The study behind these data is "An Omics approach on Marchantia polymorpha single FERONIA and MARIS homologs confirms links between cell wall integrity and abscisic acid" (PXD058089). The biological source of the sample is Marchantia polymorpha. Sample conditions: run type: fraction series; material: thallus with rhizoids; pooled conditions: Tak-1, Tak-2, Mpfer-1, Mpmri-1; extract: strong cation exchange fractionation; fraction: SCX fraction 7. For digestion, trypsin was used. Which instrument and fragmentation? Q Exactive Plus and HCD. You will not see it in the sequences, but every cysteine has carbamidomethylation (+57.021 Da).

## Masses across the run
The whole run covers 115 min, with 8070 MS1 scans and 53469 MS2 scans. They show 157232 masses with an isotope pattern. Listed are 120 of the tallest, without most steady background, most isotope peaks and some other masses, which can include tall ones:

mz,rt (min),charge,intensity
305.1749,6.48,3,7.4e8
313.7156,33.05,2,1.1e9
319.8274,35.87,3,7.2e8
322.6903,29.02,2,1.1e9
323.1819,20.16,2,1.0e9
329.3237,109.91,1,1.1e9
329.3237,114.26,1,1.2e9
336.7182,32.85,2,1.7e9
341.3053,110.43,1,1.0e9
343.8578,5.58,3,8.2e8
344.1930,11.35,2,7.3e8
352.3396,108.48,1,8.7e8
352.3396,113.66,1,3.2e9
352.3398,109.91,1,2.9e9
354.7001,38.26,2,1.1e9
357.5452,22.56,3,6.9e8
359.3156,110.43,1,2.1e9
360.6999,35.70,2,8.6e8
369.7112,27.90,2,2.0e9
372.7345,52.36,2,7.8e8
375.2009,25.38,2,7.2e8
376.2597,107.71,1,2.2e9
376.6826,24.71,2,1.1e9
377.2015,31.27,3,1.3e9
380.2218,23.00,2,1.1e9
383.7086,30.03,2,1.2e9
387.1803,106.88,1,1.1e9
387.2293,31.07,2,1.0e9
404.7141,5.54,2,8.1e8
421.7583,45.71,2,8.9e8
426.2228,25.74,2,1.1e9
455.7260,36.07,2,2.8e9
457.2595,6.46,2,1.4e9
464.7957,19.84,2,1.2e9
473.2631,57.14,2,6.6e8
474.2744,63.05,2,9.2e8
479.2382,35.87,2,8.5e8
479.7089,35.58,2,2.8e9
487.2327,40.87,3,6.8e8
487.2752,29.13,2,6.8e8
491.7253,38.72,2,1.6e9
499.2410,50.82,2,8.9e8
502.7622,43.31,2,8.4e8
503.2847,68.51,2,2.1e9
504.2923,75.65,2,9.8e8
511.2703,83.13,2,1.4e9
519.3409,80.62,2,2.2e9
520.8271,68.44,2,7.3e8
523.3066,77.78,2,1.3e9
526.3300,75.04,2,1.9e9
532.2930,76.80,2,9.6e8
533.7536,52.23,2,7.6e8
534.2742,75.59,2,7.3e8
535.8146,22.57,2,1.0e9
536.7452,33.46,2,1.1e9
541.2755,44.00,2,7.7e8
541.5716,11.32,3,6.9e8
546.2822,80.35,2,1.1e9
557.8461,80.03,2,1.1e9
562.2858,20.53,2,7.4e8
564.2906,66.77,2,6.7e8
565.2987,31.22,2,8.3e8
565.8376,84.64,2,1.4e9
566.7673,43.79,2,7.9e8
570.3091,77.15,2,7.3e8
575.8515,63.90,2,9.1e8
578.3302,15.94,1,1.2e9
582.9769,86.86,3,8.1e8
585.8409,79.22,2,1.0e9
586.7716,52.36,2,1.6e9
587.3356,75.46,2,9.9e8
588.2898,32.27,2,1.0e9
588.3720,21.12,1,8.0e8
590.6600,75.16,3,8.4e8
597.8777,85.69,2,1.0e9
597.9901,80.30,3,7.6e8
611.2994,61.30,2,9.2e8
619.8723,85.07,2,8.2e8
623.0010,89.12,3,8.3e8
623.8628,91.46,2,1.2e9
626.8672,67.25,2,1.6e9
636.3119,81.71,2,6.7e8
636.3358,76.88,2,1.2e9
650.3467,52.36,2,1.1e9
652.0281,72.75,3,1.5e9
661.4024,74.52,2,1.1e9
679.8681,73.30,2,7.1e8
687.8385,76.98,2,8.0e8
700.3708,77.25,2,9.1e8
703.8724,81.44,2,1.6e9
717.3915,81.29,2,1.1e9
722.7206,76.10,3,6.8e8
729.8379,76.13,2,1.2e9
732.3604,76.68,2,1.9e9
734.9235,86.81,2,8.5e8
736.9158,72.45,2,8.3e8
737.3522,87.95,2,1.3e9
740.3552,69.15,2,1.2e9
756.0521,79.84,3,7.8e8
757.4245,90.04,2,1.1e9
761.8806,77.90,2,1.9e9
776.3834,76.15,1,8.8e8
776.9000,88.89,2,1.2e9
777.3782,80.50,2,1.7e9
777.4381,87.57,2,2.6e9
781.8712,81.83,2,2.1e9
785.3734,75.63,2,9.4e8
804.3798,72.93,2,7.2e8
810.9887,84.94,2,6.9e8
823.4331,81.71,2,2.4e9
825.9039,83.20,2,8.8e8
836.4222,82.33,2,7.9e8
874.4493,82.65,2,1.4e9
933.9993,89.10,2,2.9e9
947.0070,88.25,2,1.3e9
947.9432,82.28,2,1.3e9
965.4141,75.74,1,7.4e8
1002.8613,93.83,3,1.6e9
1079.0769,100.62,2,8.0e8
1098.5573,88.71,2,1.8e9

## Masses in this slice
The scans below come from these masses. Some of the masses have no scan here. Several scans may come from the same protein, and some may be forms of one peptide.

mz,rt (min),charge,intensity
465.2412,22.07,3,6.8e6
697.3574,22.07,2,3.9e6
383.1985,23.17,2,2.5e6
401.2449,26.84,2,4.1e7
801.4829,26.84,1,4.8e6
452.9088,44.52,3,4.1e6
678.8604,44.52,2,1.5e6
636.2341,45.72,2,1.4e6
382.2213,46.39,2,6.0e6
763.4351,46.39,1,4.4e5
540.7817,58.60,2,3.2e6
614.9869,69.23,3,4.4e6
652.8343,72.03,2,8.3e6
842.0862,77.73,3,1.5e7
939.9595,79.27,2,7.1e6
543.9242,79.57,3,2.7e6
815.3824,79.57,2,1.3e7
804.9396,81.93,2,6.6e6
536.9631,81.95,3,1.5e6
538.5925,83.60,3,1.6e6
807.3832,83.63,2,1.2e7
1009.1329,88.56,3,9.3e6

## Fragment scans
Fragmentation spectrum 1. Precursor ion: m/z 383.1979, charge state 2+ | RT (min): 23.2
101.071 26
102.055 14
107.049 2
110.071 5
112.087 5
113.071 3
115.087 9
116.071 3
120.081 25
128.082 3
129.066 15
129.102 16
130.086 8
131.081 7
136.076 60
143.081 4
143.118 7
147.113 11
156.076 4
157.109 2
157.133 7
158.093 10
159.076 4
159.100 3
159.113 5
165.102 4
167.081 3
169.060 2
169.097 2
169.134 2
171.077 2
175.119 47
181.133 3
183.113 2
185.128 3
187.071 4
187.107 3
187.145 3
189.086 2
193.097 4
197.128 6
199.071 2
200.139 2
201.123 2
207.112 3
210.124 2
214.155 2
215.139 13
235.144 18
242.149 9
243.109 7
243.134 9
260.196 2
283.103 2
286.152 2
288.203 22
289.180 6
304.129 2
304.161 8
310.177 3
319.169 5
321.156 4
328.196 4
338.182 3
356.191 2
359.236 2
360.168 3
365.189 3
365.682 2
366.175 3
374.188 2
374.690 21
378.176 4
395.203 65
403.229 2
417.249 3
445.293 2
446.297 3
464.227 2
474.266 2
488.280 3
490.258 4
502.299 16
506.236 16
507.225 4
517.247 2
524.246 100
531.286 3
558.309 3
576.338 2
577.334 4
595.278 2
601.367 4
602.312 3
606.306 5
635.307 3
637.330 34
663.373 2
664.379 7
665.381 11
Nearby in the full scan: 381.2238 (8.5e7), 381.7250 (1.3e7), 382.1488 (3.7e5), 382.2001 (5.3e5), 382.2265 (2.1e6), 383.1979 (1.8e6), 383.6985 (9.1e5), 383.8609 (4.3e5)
Candidate sequences: not identified

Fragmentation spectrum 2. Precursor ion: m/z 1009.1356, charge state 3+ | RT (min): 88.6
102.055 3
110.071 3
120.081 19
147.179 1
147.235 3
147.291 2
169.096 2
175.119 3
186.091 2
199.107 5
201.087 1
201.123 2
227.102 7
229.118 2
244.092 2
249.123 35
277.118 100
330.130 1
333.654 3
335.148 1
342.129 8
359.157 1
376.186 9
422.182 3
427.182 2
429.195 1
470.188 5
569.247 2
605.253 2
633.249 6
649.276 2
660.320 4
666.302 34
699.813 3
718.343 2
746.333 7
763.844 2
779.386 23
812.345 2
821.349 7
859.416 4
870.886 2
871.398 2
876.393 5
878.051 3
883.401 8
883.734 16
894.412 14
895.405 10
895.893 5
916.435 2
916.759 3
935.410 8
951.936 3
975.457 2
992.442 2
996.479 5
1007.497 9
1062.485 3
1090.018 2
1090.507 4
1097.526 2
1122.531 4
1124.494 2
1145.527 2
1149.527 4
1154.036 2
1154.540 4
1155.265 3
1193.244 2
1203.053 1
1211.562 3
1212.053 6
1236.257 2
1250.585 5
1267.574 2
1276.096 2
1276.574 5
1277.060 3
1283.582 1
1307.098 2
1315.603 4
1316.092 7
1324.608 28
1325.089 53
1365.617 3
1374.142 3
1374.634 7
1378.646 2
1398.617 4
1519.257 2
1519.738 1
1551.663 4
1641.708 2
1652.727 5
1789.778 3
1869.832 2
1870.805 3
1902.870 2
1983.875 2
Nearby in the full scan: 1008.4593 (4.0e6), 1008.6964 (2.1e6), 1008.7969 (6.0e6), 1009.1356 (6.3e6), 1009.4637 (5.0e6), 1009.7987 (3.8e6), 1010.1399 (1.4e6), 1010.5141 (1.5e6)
Candidate sequences:
1. FEVPEDQYILHTGEDQDIDLPFSCR picked at isotope +2, 0.85
2. FEVPEDQ[Deamidated]YILHTGEDQDIDLPFSCR picked at isotope +1, 0.15
Identified fragments (best match): 277.118: b2, 249.123: a2, 666.302: y5, 1324.608: y22++, 779.386: y6, 120.081: Imm-F, 883.734: y22+++ isotope, 894.412: y7, 895.405: y15++, 376.186: b3, 1007.497: y8, 342.129: internal PED, 883.401: y22+++, 1316.092: y22-NH3++, 227.102: internal PE, 746.333: internal PEDQYI, 1374.634: y23++ isotope, 1212.053: y20++ isotope, 633.249: internal PEDQY, 1250.585: y10, 1652.727: y14, 876.393: y7-H2O, 470.188: internal PEDQ, 199.107: internal PE-CO, 1122.531: y9, 1154.540: y19++ isotope, 1551.663: y13, 1315.603: y22-H2O++, 102.055: Imm-E, 1365.617: y11, 1789.778: y15, 1211.562: y20++, 951.936: y16++, 1374.142: y23++, 175.119: y1, 333.654: y5++, 422.182: y3, 110.071: Imm-H, 1154.036: y19++, 569.247: y4, 1276.096: y21++, 1267.574: y21-NH3++, 1145.527: y19-NH3++, 1090.018: y18++, 649.276: y5-NH3, 201.123: internal EV-CO, 1902.870: y16, 229.118: internal EV, 244.092: internal DQ, 1203.053: y20-NH3++, 335.148: y2

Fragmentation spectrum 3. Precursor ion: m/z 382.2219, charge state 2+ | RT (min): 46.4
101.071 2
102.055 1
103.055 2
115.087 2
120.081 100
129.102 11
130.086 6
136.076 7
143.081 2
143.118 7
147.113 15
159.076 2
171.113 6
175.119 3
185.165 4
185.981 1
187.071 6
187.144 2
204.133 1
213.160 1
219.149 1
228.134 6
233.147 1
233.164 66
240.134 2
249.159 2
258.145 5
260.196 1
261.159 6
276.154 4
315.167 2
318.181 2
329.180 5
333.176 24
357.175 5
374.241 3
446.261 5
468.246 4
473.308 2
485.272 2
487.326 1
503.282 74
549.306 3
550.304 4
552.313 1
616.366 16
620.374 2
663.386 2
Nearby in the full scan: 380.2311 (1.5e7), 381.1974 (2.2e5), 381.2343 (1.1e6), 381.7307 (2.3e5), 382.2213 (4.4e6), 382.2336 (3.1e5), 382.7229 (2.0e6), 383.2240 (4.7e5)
Candidate sequences:
1. FIGIGEK, 0.99
Identified fragments: 120.081: Imm-F, 503.282: y5, 233.164: a2, 333.176: y3, 616.366: y6, 147.113: y1, 129.102: y1-H2O, 143.118: internal IG-CO, 130.086: y1-NH3, 228.134: internal GIG, 171.113: internal IG, 261.159: b2, 187.071: internal GE, 258.145: y2-H2O, 357.175: internal GIGE, 446.261: y4, 276.154: y2, 315.167: y3-H2O, 318.181: b3, 159.076: internal GE-CO, 485.272: y5-H2O, 102.055: Imm-E

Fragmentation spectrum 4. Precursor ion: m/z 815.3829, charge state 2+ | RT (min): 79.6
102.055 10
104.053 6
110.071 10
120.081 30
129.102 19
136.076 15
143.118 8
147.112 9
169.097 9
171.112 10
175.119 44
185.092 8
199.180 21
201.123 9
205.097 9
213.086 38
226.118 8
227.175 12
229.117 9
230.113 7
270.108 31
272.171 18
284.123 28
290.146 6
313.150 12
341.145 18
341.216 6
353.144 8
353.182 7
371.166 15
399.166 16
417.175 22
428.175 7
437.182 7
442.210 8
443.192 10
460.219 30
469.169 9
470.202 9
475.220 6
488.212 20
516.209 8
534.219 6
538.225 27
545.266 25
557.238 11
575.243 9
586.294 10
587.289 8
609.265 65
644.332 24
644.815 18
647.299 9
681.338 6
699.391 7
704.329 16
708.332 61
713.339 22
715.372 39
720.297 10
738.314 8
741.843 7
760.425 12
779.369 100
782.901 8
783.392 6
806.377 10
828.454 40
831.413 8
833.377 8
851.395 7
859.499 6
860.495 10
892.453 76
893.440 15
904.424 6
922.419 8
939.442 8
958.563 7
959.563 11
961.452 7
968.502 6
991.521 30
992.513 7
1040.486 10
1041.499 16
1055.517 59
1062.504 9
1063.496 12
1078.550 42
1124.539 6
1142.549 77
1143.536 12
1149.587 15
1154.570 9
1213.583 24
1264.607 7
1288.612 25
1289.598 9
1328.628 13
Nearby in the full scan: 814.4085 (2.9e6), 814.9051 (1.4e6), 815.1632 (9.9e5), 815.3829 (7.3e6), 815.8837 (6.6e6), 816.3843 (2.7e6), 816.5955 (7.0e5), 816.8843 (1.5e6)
Candidate sequences:
1. FGPDASYLAVATM[Oxidation]DR, 0.99
Identified fragments: 779.369: y7, 1142.549: y10, 892.453: y8, 609.265: y5, 708.332: y6, 1055.517: y9, 175.119: y1, 1078.550: y10-CH4SO, 828.454: y8-CH4SO, 715.372: y7-CH4SO, 213.086: internal PD, 270.108: internal GPD, 460.219: a5, 120.081: Imm-F, 991.521: y9-CH4SO, 284.123: internal PDA, 538.225: y4, 545.266: y5-CH4SO, 644.332: y6-CH4SO, 1213.583: y11, 713.339: y13++, 417.175: b4, 488.212: b5, 341.145: internal GPDA, 704.329: y13-H2O++, 399.166: b4-H2O, 136.076: Imm-Y, 1149.587: y11-CH4SO, 1328.628: y12, 557.238: b6-H2O, 720.297: b7-H2O, 806.377: precursor-H2O++, 171.112: internal AV, 575.243: b6, 205.097: b2, 470.202: b5-H2O, 647.299: internal PDASYL, 143.118: internal AV-CO, 922.419: b9, 833.377: b8-H2O, 185.092: internal PD-CO, 738.314: b7, 851.395: b8, 1264.607: y12-CH4SO, 437.182: y3, 741.843: y14++, 904.424: b9-H2O, 104.053: Imm-M, 534.219: internal PDASY, 681.338: y13-CH4SO++, 1124.539: y10-H2O, 290.146: y2

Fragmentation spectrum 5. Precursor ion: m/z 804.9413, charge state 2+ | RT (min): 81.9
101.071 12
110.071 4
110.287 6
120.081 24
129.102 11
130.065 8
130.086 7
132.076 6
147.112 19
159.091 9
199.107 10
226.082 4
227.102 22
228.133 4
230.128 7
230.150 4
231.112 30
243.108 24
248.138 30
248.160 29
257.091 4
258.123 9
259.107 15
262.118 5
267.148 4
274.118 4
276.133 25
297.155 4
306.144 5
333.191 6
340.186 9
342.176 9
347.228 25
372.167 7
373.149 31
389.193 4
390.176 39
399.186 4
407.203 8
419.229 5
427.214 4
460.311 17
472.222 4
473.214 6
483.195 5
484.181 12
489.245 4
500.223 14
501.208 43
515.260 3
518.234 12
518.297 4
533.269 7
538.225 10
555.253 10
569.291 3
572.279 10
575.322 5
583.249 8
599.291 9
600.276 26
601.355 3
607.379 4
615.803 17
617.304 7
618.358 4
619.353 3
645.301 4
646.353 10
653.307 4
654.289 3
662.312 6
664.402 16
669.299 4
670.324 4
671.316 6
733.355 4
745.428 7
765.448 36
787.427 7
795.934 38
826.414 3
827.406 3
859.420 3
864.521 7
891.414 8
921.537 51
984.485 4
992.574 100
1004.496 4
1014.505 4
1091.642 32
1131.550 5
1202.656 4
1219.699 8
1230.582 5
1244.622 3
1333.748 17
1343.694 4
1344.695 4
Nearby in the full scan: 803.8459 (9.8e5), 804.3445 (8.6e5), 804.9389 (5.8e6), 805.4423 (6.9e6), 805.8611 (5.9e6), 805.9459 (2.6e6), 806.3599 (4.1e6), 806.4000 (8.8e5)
Candidate sequences:
1. QFNQVAGVTGFIVTK, 0.99
Identified fragments: 992.574: y10, 921.537: y9, 501.208: b4-NH3, 390.176: b3, 795.934: precursor-H2O++, 765.448: y7, 1091.642: y11, 373.149: b3-NH3, 248.138: a2, 248.160: y2, 600.276: b5-NH3, 276.133: b2, 347.228: y3, 243.108: internal NQ, 120.081: Imm-F, 147.112: y1, 460.311: y4, 1333.748: y13, 664.402: y6, 259.107: b2-NH3, 500.223: b4-H2O, 518.234: b4, 101.071: a1, 129.102: y1-H2O, 342.176: internal NQV, 599.291: b5-H2O, 258.123: b2-H2O, 1219.699: y12, 864.521: y8, 130.086: y1-NH3, 617.304: b5, 372.167: b3-H2O, 671.316: b6-NH3, 1131.550: b11-H2O, 419.229: internal TGFI, 306.144: internal TGF, 262.118: internal FN, 1344.695: b13-NH3, 670.324: b6-H2O, 228.133: internal QV, 489.245: internal FNQV, 984.485: b10-H2O, 230.150: y2-H2O, 1343.694: b13-H2O, 607.379: y5, 826.414: b8-H2O, 601.355: y12-H2O++, 827.406: b8-NH3

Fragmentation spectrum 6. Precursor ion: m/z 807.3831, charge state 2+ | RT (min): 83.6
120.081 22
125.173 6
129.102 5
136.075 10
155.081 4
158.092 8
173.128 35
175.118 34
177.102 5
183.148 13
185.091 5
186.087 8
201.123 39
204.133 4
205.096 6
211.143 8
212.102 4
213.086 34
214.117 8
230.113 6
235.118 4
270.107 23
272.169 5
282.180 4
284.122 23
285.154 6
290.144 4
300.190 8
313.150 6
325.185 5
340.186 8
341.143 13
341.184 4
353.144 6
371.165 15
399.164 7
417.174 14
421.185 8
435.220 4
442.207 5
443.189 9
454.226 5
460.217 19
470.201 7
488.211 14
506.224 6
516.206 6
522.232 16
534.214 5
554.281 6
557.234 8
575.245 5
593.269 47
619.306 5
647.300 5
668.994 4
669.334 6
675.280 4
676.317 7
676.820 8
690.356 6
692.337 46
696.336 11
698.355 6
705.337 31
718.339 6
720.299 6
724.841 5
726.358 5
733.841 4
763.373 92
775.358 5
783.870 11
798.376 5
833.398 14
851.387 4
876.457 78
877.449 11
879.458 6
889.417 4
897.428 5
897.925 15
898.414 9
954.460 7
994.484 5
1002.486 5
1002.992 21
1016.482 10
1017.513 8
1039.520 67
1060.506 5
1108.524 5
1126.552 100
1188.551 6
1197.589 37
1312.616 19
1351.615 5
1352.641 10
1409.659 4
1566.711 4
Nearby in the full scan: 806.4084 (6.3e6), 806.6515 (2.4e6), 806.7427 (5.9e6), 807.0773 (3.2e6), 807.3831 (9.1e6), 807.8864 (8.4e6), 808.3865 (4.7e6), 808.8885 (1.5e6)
Relative to scan 4, this peptide measures about 16.00 Da lighter. Shared peaks include scan 4's b2, b4, b5, b6, b8, y1 and y2. Shifted by that mass: scan 4's y3 to 421.185, y4 to 522.232, y5 to 593.269, y6 to 692.337, y7 to 763.373.
Candidate sequences:
1. FGPDASYLAVATMDR, 0.99
Identified fragments: 1126.552: y10, 763.373: y7, 876.457: y8, 1039.520: y9, 593.269: y5, 692.337: y6, 1197.589: y11, 175.118: y1, 213.086: internal PD, 705.337: y13++, 284.122: internal PDA, 270.107: internal GPD, 120.081: Imm-F, 1312.616: y12, 460.217: a5, 522.232: y4, 417.174: b4, 488.211: b5, 341.143: internal GPDA, 696.336: y13-H2O++, 136.075: Imm-Y, 158.092: y1-NH3, 421.185: y3, 557.234: b6-H2O, 470.201: b5-H2O, 399.164: b4-H2O, 205.096: b2, 720.299: b7-H2O, 724.841: y14-H2O++, 185.091: internal PD-CO, 647.300: internal PDASYL, 534.214: internal PDASY, 177.102: a2, 575.245: b6, 798.376: precursor-H2O++, 1409.659: y13, 733.841: y14++, 290.144: y2, 435.220: internal ASYL, 155.081: internal GP, 851.387: b8

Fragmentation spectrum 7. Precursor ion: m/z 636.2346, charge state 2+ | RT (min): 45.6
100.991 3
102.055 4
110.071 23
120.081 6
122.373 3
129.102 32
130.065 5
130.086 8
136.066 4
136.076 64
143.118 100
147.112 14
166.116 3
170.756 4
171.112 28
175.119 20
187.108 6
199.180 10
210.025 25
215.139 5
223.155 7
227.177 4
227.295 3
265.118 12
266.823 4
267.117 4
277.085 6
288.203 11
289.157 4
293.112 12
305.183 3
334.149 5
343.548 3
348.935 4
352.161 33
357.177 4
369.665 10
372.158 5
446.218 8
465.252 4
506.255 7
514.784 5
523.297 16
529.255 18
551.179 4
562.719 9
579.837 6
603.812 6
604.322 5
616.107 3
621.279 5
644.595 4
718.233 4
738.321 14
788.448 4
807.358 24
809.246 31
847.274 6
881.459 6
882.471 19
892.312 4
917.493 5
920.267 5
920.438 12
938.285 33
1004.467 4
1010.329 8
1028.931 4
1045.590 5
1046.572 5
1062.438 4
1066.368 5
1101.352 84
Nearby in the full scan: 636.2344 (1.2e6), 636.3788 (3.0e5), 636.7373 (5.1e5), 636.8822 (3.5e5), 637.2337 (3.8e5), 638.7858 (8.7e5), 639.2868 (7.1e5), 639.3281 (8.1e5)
Candidate sequences: none found

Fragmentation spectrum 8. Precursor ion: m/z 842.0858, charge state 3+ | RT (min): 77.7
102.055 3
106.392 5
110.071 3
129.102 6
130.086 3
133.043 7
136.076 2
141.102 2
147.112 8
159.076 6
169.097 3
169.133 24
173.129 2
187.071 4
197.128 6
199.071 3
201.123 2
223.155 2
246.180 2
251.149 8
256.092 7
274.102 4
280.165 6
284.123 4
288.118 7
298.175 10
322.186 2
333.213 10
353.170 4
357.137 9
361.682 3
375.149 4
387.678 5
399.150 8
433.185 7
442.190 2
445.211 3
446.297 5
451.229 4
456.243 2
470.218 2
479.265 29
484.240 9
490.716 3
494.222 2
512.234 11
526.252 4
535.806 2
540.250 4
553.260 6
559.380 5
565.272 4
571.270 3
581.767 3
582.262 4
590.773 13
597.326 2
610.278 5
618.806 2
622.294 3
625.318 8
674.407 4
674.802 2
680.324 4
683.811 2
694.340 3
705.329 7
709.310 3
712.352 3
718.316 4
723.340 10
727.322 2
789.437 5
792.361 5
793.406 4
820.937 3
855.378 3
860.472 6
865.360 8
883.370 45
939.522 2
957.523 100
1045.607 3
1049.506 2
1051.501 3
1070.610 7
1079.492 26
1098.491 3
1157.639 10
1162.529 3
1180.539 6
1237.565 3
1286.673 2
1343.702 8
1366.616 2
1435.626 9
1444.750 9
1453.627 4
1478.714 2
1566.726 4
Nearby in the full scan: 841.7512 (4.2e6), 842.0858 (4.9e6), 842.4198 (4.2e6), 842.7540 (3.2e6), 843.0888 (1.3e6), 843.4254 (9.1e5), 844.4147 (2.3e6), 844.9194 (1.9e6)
Candidate sequences:
1. HLAENGTCPVTGESLPADDLISVK picked at isotope +1, 0.99
Identified fragments: 957.523: y9, 883.370: b8, 479.265: y9++, 1079.492: b10, 169.133: internal PV-CO, 590.773: b11++, 512.234: internal PADDL, 333.213: y3, 1157.639: y11, 723.340: b7, 298.175: internal PVT, 484.240: internal PVTGE, 1435.626: b14-H2O, 1444.750: y14, 865.360: b8-H2O, 399.150: internal PADD, 1343.702: y13, 147.112: y1, 251.149: b2, 625.318: internal PADDLI, 433.185: b8-H2O++, 1070.610: y10, 133.043: Imm-C(cam), 288.118: internal TGE, 705.329: b7-H2O, 256.092: internal GES-H2O, 159.076: internal GT, 1180.539: b11, 197.128: internal PV, 860.472: y8, 280.165: internal PVT-H2O, 129.102: y1-H2O, 610.278: b12-H2O++, 559.380: y5, 446.297: y4, 789.437: y7, 674.407: y6, 718.316: b14-H2O++, 375.149: internal TGES, 540.250: b10++, 451.229: b4, 353.170: b7-H2O++, 1566.726: b15, 187.071: internal GE, 1453.627: b14, 582.262: b11-NH3++, 274.102: internal GES, 284.123: internal PAD, 565.272: b5, 581.767: b11-H2O++, 855.378: a8, 622.294: b6, 571.270: internal PVTGES, 130.086: y1-NH3, 490.716: b9++, 1162.529: b11-H2O, 110.071: Imm-H, 820.937: y16++, 1237.565: b12, 169.097: internal PA, 102.055: Imm-E, 1051.501: a10, 727.322: b14++, 1286.673: y12, 223.155: a2, 141.102: internal PA-CO, 683.811: b13++, 322.186: b3, 674.802: b13-H2O++, 246.180: y2, 201.123: internal VT, 535.806: y10++, 173.129: internal VT-CO, 442.190: b8++

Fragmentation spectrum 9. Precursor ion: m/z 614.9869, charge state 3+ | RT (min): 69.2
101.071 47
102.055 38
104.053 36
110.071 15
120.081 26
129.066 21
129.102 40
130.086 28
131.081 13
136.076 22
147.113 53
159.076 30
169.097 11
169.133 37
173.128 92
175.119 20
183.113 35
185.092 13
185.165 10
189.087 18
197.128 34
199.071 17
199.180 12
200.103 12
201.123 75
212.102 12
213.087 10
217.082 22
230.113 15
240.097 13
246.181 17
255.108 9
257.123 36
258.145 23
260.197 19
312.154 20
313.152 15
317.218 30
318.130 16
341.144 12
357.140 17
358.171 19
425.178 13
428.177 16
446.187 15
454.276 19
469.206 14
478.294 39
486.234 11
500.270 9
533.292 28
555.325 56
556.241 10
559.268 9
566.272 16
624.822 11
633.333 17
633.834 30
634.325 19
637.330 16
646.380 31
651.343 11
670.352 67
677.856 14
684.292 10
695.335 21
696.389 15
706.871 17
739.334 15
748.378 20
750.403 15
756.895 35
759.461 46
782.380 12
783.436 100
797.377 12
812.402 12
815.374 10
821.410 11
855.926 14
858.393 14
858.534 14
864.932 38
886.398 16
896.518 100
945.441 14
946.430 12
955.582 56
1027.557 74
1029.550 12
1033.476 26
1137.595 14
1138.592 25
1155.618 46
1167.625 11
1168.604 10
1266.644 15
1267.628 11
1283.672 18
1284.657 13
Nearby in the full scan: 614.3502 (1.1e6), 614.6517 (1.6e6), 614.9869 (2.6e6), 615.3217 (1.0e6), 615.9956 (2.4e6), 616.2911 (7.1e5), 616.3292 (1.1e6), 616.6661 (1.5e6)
Candidate sequences: no confident match

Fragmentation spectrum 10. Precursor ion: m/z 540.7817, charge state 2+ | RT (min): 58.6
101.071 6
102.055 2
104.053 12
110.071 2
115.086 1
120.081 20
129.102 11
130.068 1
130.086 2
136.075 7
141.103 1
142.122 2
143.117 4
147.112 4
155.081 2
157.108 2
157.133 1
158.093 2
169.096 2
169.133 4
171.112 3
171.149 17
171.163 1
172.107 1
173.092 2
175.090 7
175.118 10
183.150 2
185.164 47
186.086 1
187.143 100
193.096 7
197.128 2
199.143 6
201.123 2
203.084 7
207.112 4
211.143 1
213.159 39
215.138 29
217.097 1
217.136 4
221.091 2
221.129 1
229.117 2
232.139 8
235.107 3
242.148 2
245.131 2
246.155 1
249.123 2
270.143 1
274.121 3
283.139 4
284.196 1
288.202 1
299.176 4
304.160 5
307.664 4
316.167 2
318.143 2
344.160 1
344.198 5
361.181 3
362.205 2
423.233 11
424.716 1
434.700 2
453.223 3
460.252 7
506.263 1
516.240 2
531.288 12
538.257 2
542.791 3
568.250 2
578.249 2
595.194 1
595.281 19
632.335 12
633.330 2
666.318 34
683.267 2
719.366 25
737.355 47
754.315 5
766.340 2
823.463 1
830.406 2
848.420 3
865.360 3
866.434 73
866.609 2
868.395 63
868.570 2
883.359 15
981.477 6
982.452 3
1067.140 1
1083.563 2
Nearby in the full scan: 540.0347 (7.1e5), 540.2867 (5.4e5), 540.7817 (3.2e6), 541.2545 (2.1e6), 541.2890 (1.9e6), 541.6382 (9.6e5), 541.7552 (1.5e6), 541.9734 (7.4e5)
Candidate sequences:
1. VLMAAGDTFR, 0.99
Identified fragments: 868.395: y8, 185.164: a2, 737.355: y7, 213.159: b2, 666.318: y6, 120.081: Imm-F, 595.281: y5, 104.053: Imm-M, 423.233: y3, 175.118: y1, 981.477: y9, 344.198: b3, 274.121: internal MAA, 316.167: internal LMA, 538.257: y4, 434.700: y8++, 158.093: y1-NH3, 578.249: y5-NH3, 157.108: y1-H2O
Likely also present: VVEADDFMR, charge 2, m/z 541.25; its peaks: 199.143: b2, 453.223: y3, 568.250: y4, 754.315: y6, 883.359: y7

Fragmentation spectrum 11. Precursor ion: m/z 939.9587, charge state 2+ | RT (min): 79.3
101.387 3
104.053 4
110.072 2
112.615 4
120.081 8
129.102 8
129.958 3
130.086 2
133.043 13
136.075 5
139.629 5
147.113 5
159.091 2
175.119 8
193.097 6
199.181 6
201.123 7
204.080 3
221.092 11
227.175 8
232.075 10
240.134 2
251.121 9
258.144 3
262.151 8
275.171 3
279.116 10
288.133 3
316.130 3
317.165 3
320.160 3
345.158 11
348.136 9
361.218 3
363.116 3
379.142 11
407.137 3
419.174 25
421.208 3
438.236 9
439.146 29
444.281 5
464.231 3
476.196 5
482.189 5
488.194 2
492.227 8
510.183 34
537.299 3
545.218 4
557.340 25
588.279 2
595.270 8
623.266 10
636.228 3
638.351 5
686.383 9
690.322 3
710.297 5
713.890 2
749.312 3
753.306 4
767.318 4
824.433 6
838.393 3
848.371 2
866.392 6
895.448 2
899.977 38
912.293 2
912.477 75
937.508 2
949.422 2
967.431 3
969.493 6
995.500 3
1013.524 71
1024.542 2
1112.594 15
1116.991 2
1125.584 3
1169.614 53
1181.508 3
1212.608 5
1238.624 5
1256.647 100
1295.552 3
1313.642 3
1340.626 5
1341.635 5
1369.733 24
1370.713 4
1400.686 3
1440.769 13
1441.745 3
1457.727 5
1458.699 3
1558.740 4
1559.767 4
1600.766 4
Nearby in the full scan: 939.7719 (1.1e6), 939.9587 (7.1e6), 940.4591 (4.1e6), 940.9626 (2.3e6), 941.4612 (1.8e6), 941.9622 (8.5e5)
Candidate sequences:
1. MFCAISGVTPEEPVVSR, 0.99
Identified fragments: 1256.647: y12, 912.477: y8, 1013.524: y9, 1169.614: y11, 510.183: b4, 439.146: b3, 557.340: y5, 1369.733: y13, 1112.594: y10, 1440.769: y14, 133.043: Imm-C(cam), 345.158: internal CAI, 379.142: internal FCA, 232.075: internal CA, 279.116: b2, 623.266: b5, 251.121: a2, 686.383: y6, 175.119: y1, 595.270: a5, 120.081: Imm-F, 262.151: y2, 492.227: internal FCAI, 201.123: internal IS, 866.392: b8, 710.297: b6, 482.189: a4, 104.053: Imm-M, 767.318: b7, 967.431: b9, 838.393: a8, 361.218: y3, 204.080: internal CA-CO, 749.312: b7-H2O, 258.144: internal ISG, 949.422: b9-H2O, 848.371: b8-H2O, 895.448: y8-NH3, 240.134: internal ISG-H2O

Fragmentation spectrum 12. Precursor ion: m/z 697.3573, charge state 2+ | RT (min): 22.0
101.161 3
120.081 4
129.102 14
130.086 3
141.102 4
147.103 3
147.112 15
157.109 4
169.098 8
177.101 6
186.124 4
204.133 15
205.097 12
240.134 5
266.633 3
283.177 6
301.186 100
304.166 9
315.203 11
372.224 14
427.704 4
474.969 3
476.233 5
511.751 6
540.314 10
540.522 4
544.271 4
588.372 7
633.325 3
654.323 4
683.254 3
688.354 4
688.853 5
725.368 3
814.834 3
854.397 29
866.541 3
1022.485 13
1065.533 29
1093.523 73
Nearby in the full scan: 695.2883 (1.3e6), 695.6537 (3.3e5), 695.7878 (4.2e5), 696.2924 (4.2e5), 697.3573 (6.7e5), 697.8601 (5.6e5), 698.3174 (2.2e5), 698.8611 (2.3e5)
Candidate sequences:
1. RAPEAEAEPAAPGK, 0.99
Identified fragments: 301.186: y3, 1093.523: b11, 854.397: b8, 1065.533: a11, 204.133: y2, 147.112: y1, 129.102: y1-H2O, 372.224: y4, 1022.485: b10, 540.314: y6, 169.098: internal AP, 283.177: y3-H2O, 511.751: b10++, 476.233: b9++, 688.853: precursor-NH3++, 240.134: internal PAA, 186.124: y2-H2O, 141.102: internal AP-CO, 427.704: b8++, 688.354: precursor-H2O++, 654.323: b6, 130.086: y1-NH3, 725.368: b7

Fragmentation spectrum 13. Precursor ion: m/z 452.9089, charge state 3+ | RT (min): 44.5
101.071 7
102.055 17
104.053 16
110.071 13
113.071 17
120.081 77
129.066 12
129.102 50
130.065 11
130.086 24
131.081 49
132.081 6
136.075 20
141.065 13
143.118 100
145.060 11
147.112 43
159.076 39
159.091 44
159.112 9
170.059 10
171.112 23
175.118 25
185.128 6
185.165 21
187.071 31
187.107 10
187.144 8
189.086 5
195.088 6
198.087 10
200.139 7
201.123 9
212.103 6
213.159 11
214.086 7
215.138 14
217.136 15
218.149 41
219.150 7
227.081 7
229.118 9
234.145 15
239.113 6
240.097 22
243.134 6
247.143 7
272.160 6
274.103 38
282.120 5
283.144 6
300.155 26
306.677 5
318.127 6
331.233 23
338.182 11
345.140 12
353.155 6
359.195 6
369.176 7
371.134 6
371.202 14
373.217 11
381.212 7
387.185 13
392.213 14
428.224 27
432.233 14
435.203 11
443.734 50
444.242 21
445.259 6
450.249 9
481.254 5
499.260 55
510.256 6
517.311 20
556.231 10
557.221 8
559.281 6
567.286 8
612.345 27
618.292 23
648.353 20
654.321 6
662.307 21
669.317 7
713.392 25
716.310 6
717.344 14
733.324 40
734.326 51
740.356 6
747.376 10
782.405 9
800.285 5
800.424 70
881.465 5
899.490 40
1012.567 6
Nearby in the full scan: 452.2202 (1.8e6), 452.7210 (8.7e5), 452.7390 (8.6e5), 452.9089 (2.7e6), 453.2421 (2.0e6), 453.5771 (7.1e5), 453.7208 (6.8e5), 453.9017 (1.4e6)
Candidate sequences:
1. ASGEIVSTLAGHSK, 0.99
Identified fragments: 800.424: y8, 499.260: y5, 129.102: y1-H2O, 131.081: a2, 147.112: y1, 899.490: y9, 159.076: b2, 274.103: internal SGE, 612.345: y6, 428.224: y4, 300.155: internal GEI, 713.392: y7, 130.086: y1-NH3, 102.055: Imm-E, 234.145: y2, 371.202: y3, 387.185: internal SGEI, 110.071: Imm-H, 141.065: b2-H2O, 345.140: b4, 198.087: b3-H2O, 450.249: y9++, 381.212: y11+++, 1012.567: y10, 353.155: internal AGHS, 481.254: y5-H2O, 306.677: y6++, 282.120: internal GHS

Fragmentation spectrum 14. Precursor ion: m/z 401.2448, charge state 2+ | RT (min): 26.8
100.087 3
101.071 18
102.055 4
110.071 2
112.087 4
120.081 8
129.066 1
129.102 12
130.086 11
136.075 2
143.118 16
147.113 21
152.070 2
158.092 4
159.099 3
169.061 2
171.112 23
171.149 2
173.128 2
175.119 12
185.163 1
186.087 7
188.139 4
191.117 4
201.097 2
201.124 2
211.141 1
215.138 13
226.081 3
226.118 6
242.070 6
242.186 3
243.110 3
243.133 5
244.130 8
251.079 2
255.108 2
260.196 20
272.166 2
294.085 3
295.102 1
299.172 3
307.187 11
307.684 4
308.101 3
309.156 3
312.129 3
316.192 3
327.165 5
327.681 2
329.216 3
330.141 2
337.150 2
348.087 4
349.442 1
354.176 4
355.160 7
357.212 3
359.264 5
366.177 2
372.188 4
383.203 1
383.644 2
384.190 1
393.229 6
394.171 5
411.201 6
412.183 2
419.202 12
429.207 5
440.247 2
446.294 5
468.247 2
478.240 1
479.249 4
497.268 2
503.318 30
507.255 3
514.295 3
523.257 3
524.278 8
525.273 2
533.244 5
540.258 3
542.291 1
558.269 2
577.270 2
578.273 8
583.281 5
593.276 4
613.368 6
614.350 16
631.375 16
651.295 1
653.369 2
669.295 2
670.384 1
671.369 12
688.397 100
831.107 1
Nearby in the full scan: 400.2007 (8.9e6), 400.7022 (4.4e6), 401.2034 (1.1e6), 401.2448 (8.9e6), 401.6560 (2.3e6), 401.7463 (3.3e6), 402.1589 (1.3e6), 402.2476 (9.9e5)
Candidate sequences:
1. LGQGSVIK, 0.99
Identified fragments: 688.397: y7, 503.318: y5, 171.112: b2, 147.113: y1, 260.196: y2, 101.071: Imm-Q, 614.350: y6-NH3, 143.118: a2, 631.375: y6, 215.138: y4-NH3++, 671.369: y7-NH3, 129.102: y1-H2O, 130.086: y1-NH3, 307.187: y6-H2O++, 244.130: internal GSV, 524.278: b6-H2O, 186.087: internal GQ, 226.118: internal GSV-H2O, 613.368: y6-H2O, 359.264: y3, 446.294: y4, 158.092: internal GQ-CO, 372.188: internal QGSV, 299.172: b3, 242.186: y2-H2O, 514.295: a6, 357.212: internal GSVI, 316.192: y6++, 243.110: internal GQG, 330.141: internal GQGS, 670.384: y7-H2O, 542.291: b6

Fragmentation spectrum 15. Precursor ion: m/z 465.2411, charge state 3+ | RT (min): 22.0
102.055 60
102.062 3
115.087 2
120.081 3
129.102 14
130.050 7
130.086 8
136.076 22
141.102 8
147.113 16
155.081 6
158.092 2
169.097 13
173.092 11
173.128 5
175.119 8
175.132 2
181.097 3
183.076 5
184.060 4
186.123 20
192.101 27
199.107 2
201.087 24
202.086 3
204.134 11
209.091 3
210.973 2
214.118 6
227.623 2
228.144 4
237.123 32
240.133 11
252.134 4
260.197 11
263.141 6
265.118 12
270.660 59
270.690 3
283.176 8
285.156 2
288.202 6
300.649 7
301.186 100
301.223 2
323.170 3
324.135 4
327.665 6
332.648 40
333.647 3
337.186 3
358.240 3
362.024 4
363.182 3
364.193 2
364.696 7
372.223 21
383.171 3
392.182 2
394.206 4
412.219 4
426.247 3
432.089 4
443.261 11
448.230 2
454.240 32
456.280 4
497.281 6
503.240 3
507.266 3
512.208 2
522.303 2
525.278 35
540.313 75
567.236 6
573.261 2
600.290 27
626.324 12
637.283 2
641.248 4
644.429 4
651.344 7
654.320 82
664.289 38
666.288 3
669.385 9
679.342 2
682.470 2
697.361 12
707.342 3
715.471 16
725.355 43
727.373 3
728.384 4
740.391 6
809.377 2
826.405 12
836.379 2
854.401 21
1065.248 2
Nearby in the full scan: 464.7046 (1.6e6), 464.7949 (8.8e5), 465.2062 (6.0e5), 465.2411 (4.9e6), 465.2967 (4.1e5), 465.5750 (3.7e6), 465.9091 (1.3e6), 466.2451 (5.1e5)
The same neutral mass as scan 12, in a different charge state and at about the same time. The peaks in common include scan 12's b6, b7, b8, y1, y2, y3, y4 and y6.
Candidate sequences:
1. RAPEAEAEPAAPGK, 0.99
Identified fragments: 301.186: y3, 654.320: b6, 540.313: y6, 102.055: Imm-E, 270.660: y6++, 725.355: b7, 525.278: b5, 454.240: b4, 201.087: internal EA, 372.223: y4, 854.401: b8, 186.123: y2-H2O, 147.113: y1, 129.102: y1-H2O, 169.097: internal AP, 826.405: a8, 697.361: precursor++, 626.324: a6, 443.261: y5, 173.092: internal EA-CO, 240.133: internal PAA, 204.134: y2, 141.102: internal AP-CO, 283.176: y3-H2O, 130.086: y1-NH3, 651.344: y7-H2O, 327.665: b6++, 263.141: b5++, 155.081: internal PG, 497.281: a5, 740.391: y8, 183.076: internal EA-H2O, 228.144: b2, 394.206: internal PAAPG, 363.182: b7++, 503.240: b10-NH3++, 337.186: internal PAAP, 507.266: b5-H2O, 426.247: a4, 707.342: b7-H2O, 227.623: b4++

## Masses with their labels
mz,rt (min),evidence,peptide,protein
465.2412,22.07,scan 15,RAPEAEAEPAAPGK,Pre-mRNA-processing factor 19 (A0AAF6B7T1)
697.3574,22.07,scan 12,RAPEAEAEPAAPGK,Pre-mRNA-processing factor 19 (A0AAF6B7T1)
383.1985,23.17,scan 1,no label,-
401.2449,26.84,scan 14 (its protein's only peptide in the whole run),LGQGSVIK,a variant or close relative of peptidylprolyl isomerase (A0AAF6AVZ9) (rests on one peptide)
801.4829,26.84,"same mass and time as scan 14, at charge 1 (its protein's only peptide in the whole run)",LGQGSVIK,a variant or close relative of peptidylprolyl isomerase (A0AAF6AVZ9) (rests on one peptide)
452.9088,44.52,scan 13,ASGEIVSTLAGHSK,Pre-mRNA-processing factor 19 (A0AAF6B7T1)
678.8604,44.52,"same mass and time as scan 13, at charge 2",ASGEIVSTLAGHSK,Pre-mRNA-processing factor 19 (A0AAF6B7T1)
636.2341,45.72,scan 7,no label,-
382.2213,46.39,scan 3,FIGIGEK,SRP54-type proteins GTP-binding domain-containing protein (A0A176VQK1)
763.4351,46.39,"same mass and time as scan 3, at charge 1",FIGIGEK,SRP54-type proteins GTP-binding domain-containing protein (A0A176VQK1)
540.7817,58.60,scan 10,VLMAAGDTFR,SRP54-type proteins GTP-binding domain-containing protein (A0A176VQK1)
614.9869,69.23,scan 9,no label,-
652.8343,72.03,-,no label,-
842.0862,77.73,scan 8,HLAENGTCPVTGESLPADDLISVK picked at isotope +1,Pre-mRNA-processing factor 19 (A0AAF6B7T1)
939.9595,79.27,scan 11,MFCAISGVTPEEPVVSR,Pre-mRNA-processing factor 19 (A0AAF6B7T1)
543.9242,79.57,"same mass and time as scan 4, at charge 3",FGPDASYLAVATM[Oxidation]DR,Pre-mRNA-processing factor 19 (A0AAF6B7T1)
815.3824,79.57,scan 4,FGPDASYLAVATM[Oxidation]DR,Pre-mRNA-processing factor 19 (A0AAF6B7T1)
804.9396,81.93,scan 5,QFNQVAGVTGFIVTK,SRP54-type proteins GTP-binding domain-containing protein (A0A176VQK1)
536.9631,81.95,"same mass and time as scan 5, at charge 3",QFNQVAGVTGFIVTK,SRP54-type proteins GTP-binding domain-containing protein (A0A176VQK1)
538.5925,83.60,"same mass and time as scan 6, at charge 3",FGPDASYLAVATMDR,Pre-mRNA-processing factor 19 (A0AAF6B7T1)
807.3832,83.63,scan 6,FGPDASYLAVATMDR,Pre-mRNA-processing factor 19 (A0AAF6B7T1)
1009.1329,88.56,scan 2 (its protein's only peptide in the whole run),FEVPEDQYILHTGEDQDIDLPFSCR picked at isotope +2,Ferredoxin (A0A176VXL2) (rests on one peptide)

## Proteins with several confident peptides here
- Scans 3, 5 and 10: 3 peptides of SRP54-type proteins GTP-binding domain-containing protein (AXG93_2675s1060, A0A176VQK1). These scans cover residues 210-219, 320-334 and 357-363 of its 381 residues.
- Scans 4, 6, 8, 11, 12, 13 and 15: 5 peptides of Pre-mRNA-processing factor 19 (Mp_4g08560, A0AAF6B7T1). These scans cover residues 1-17, 31-54, 153-166, 252-265 and 492-506 of its 525 residues.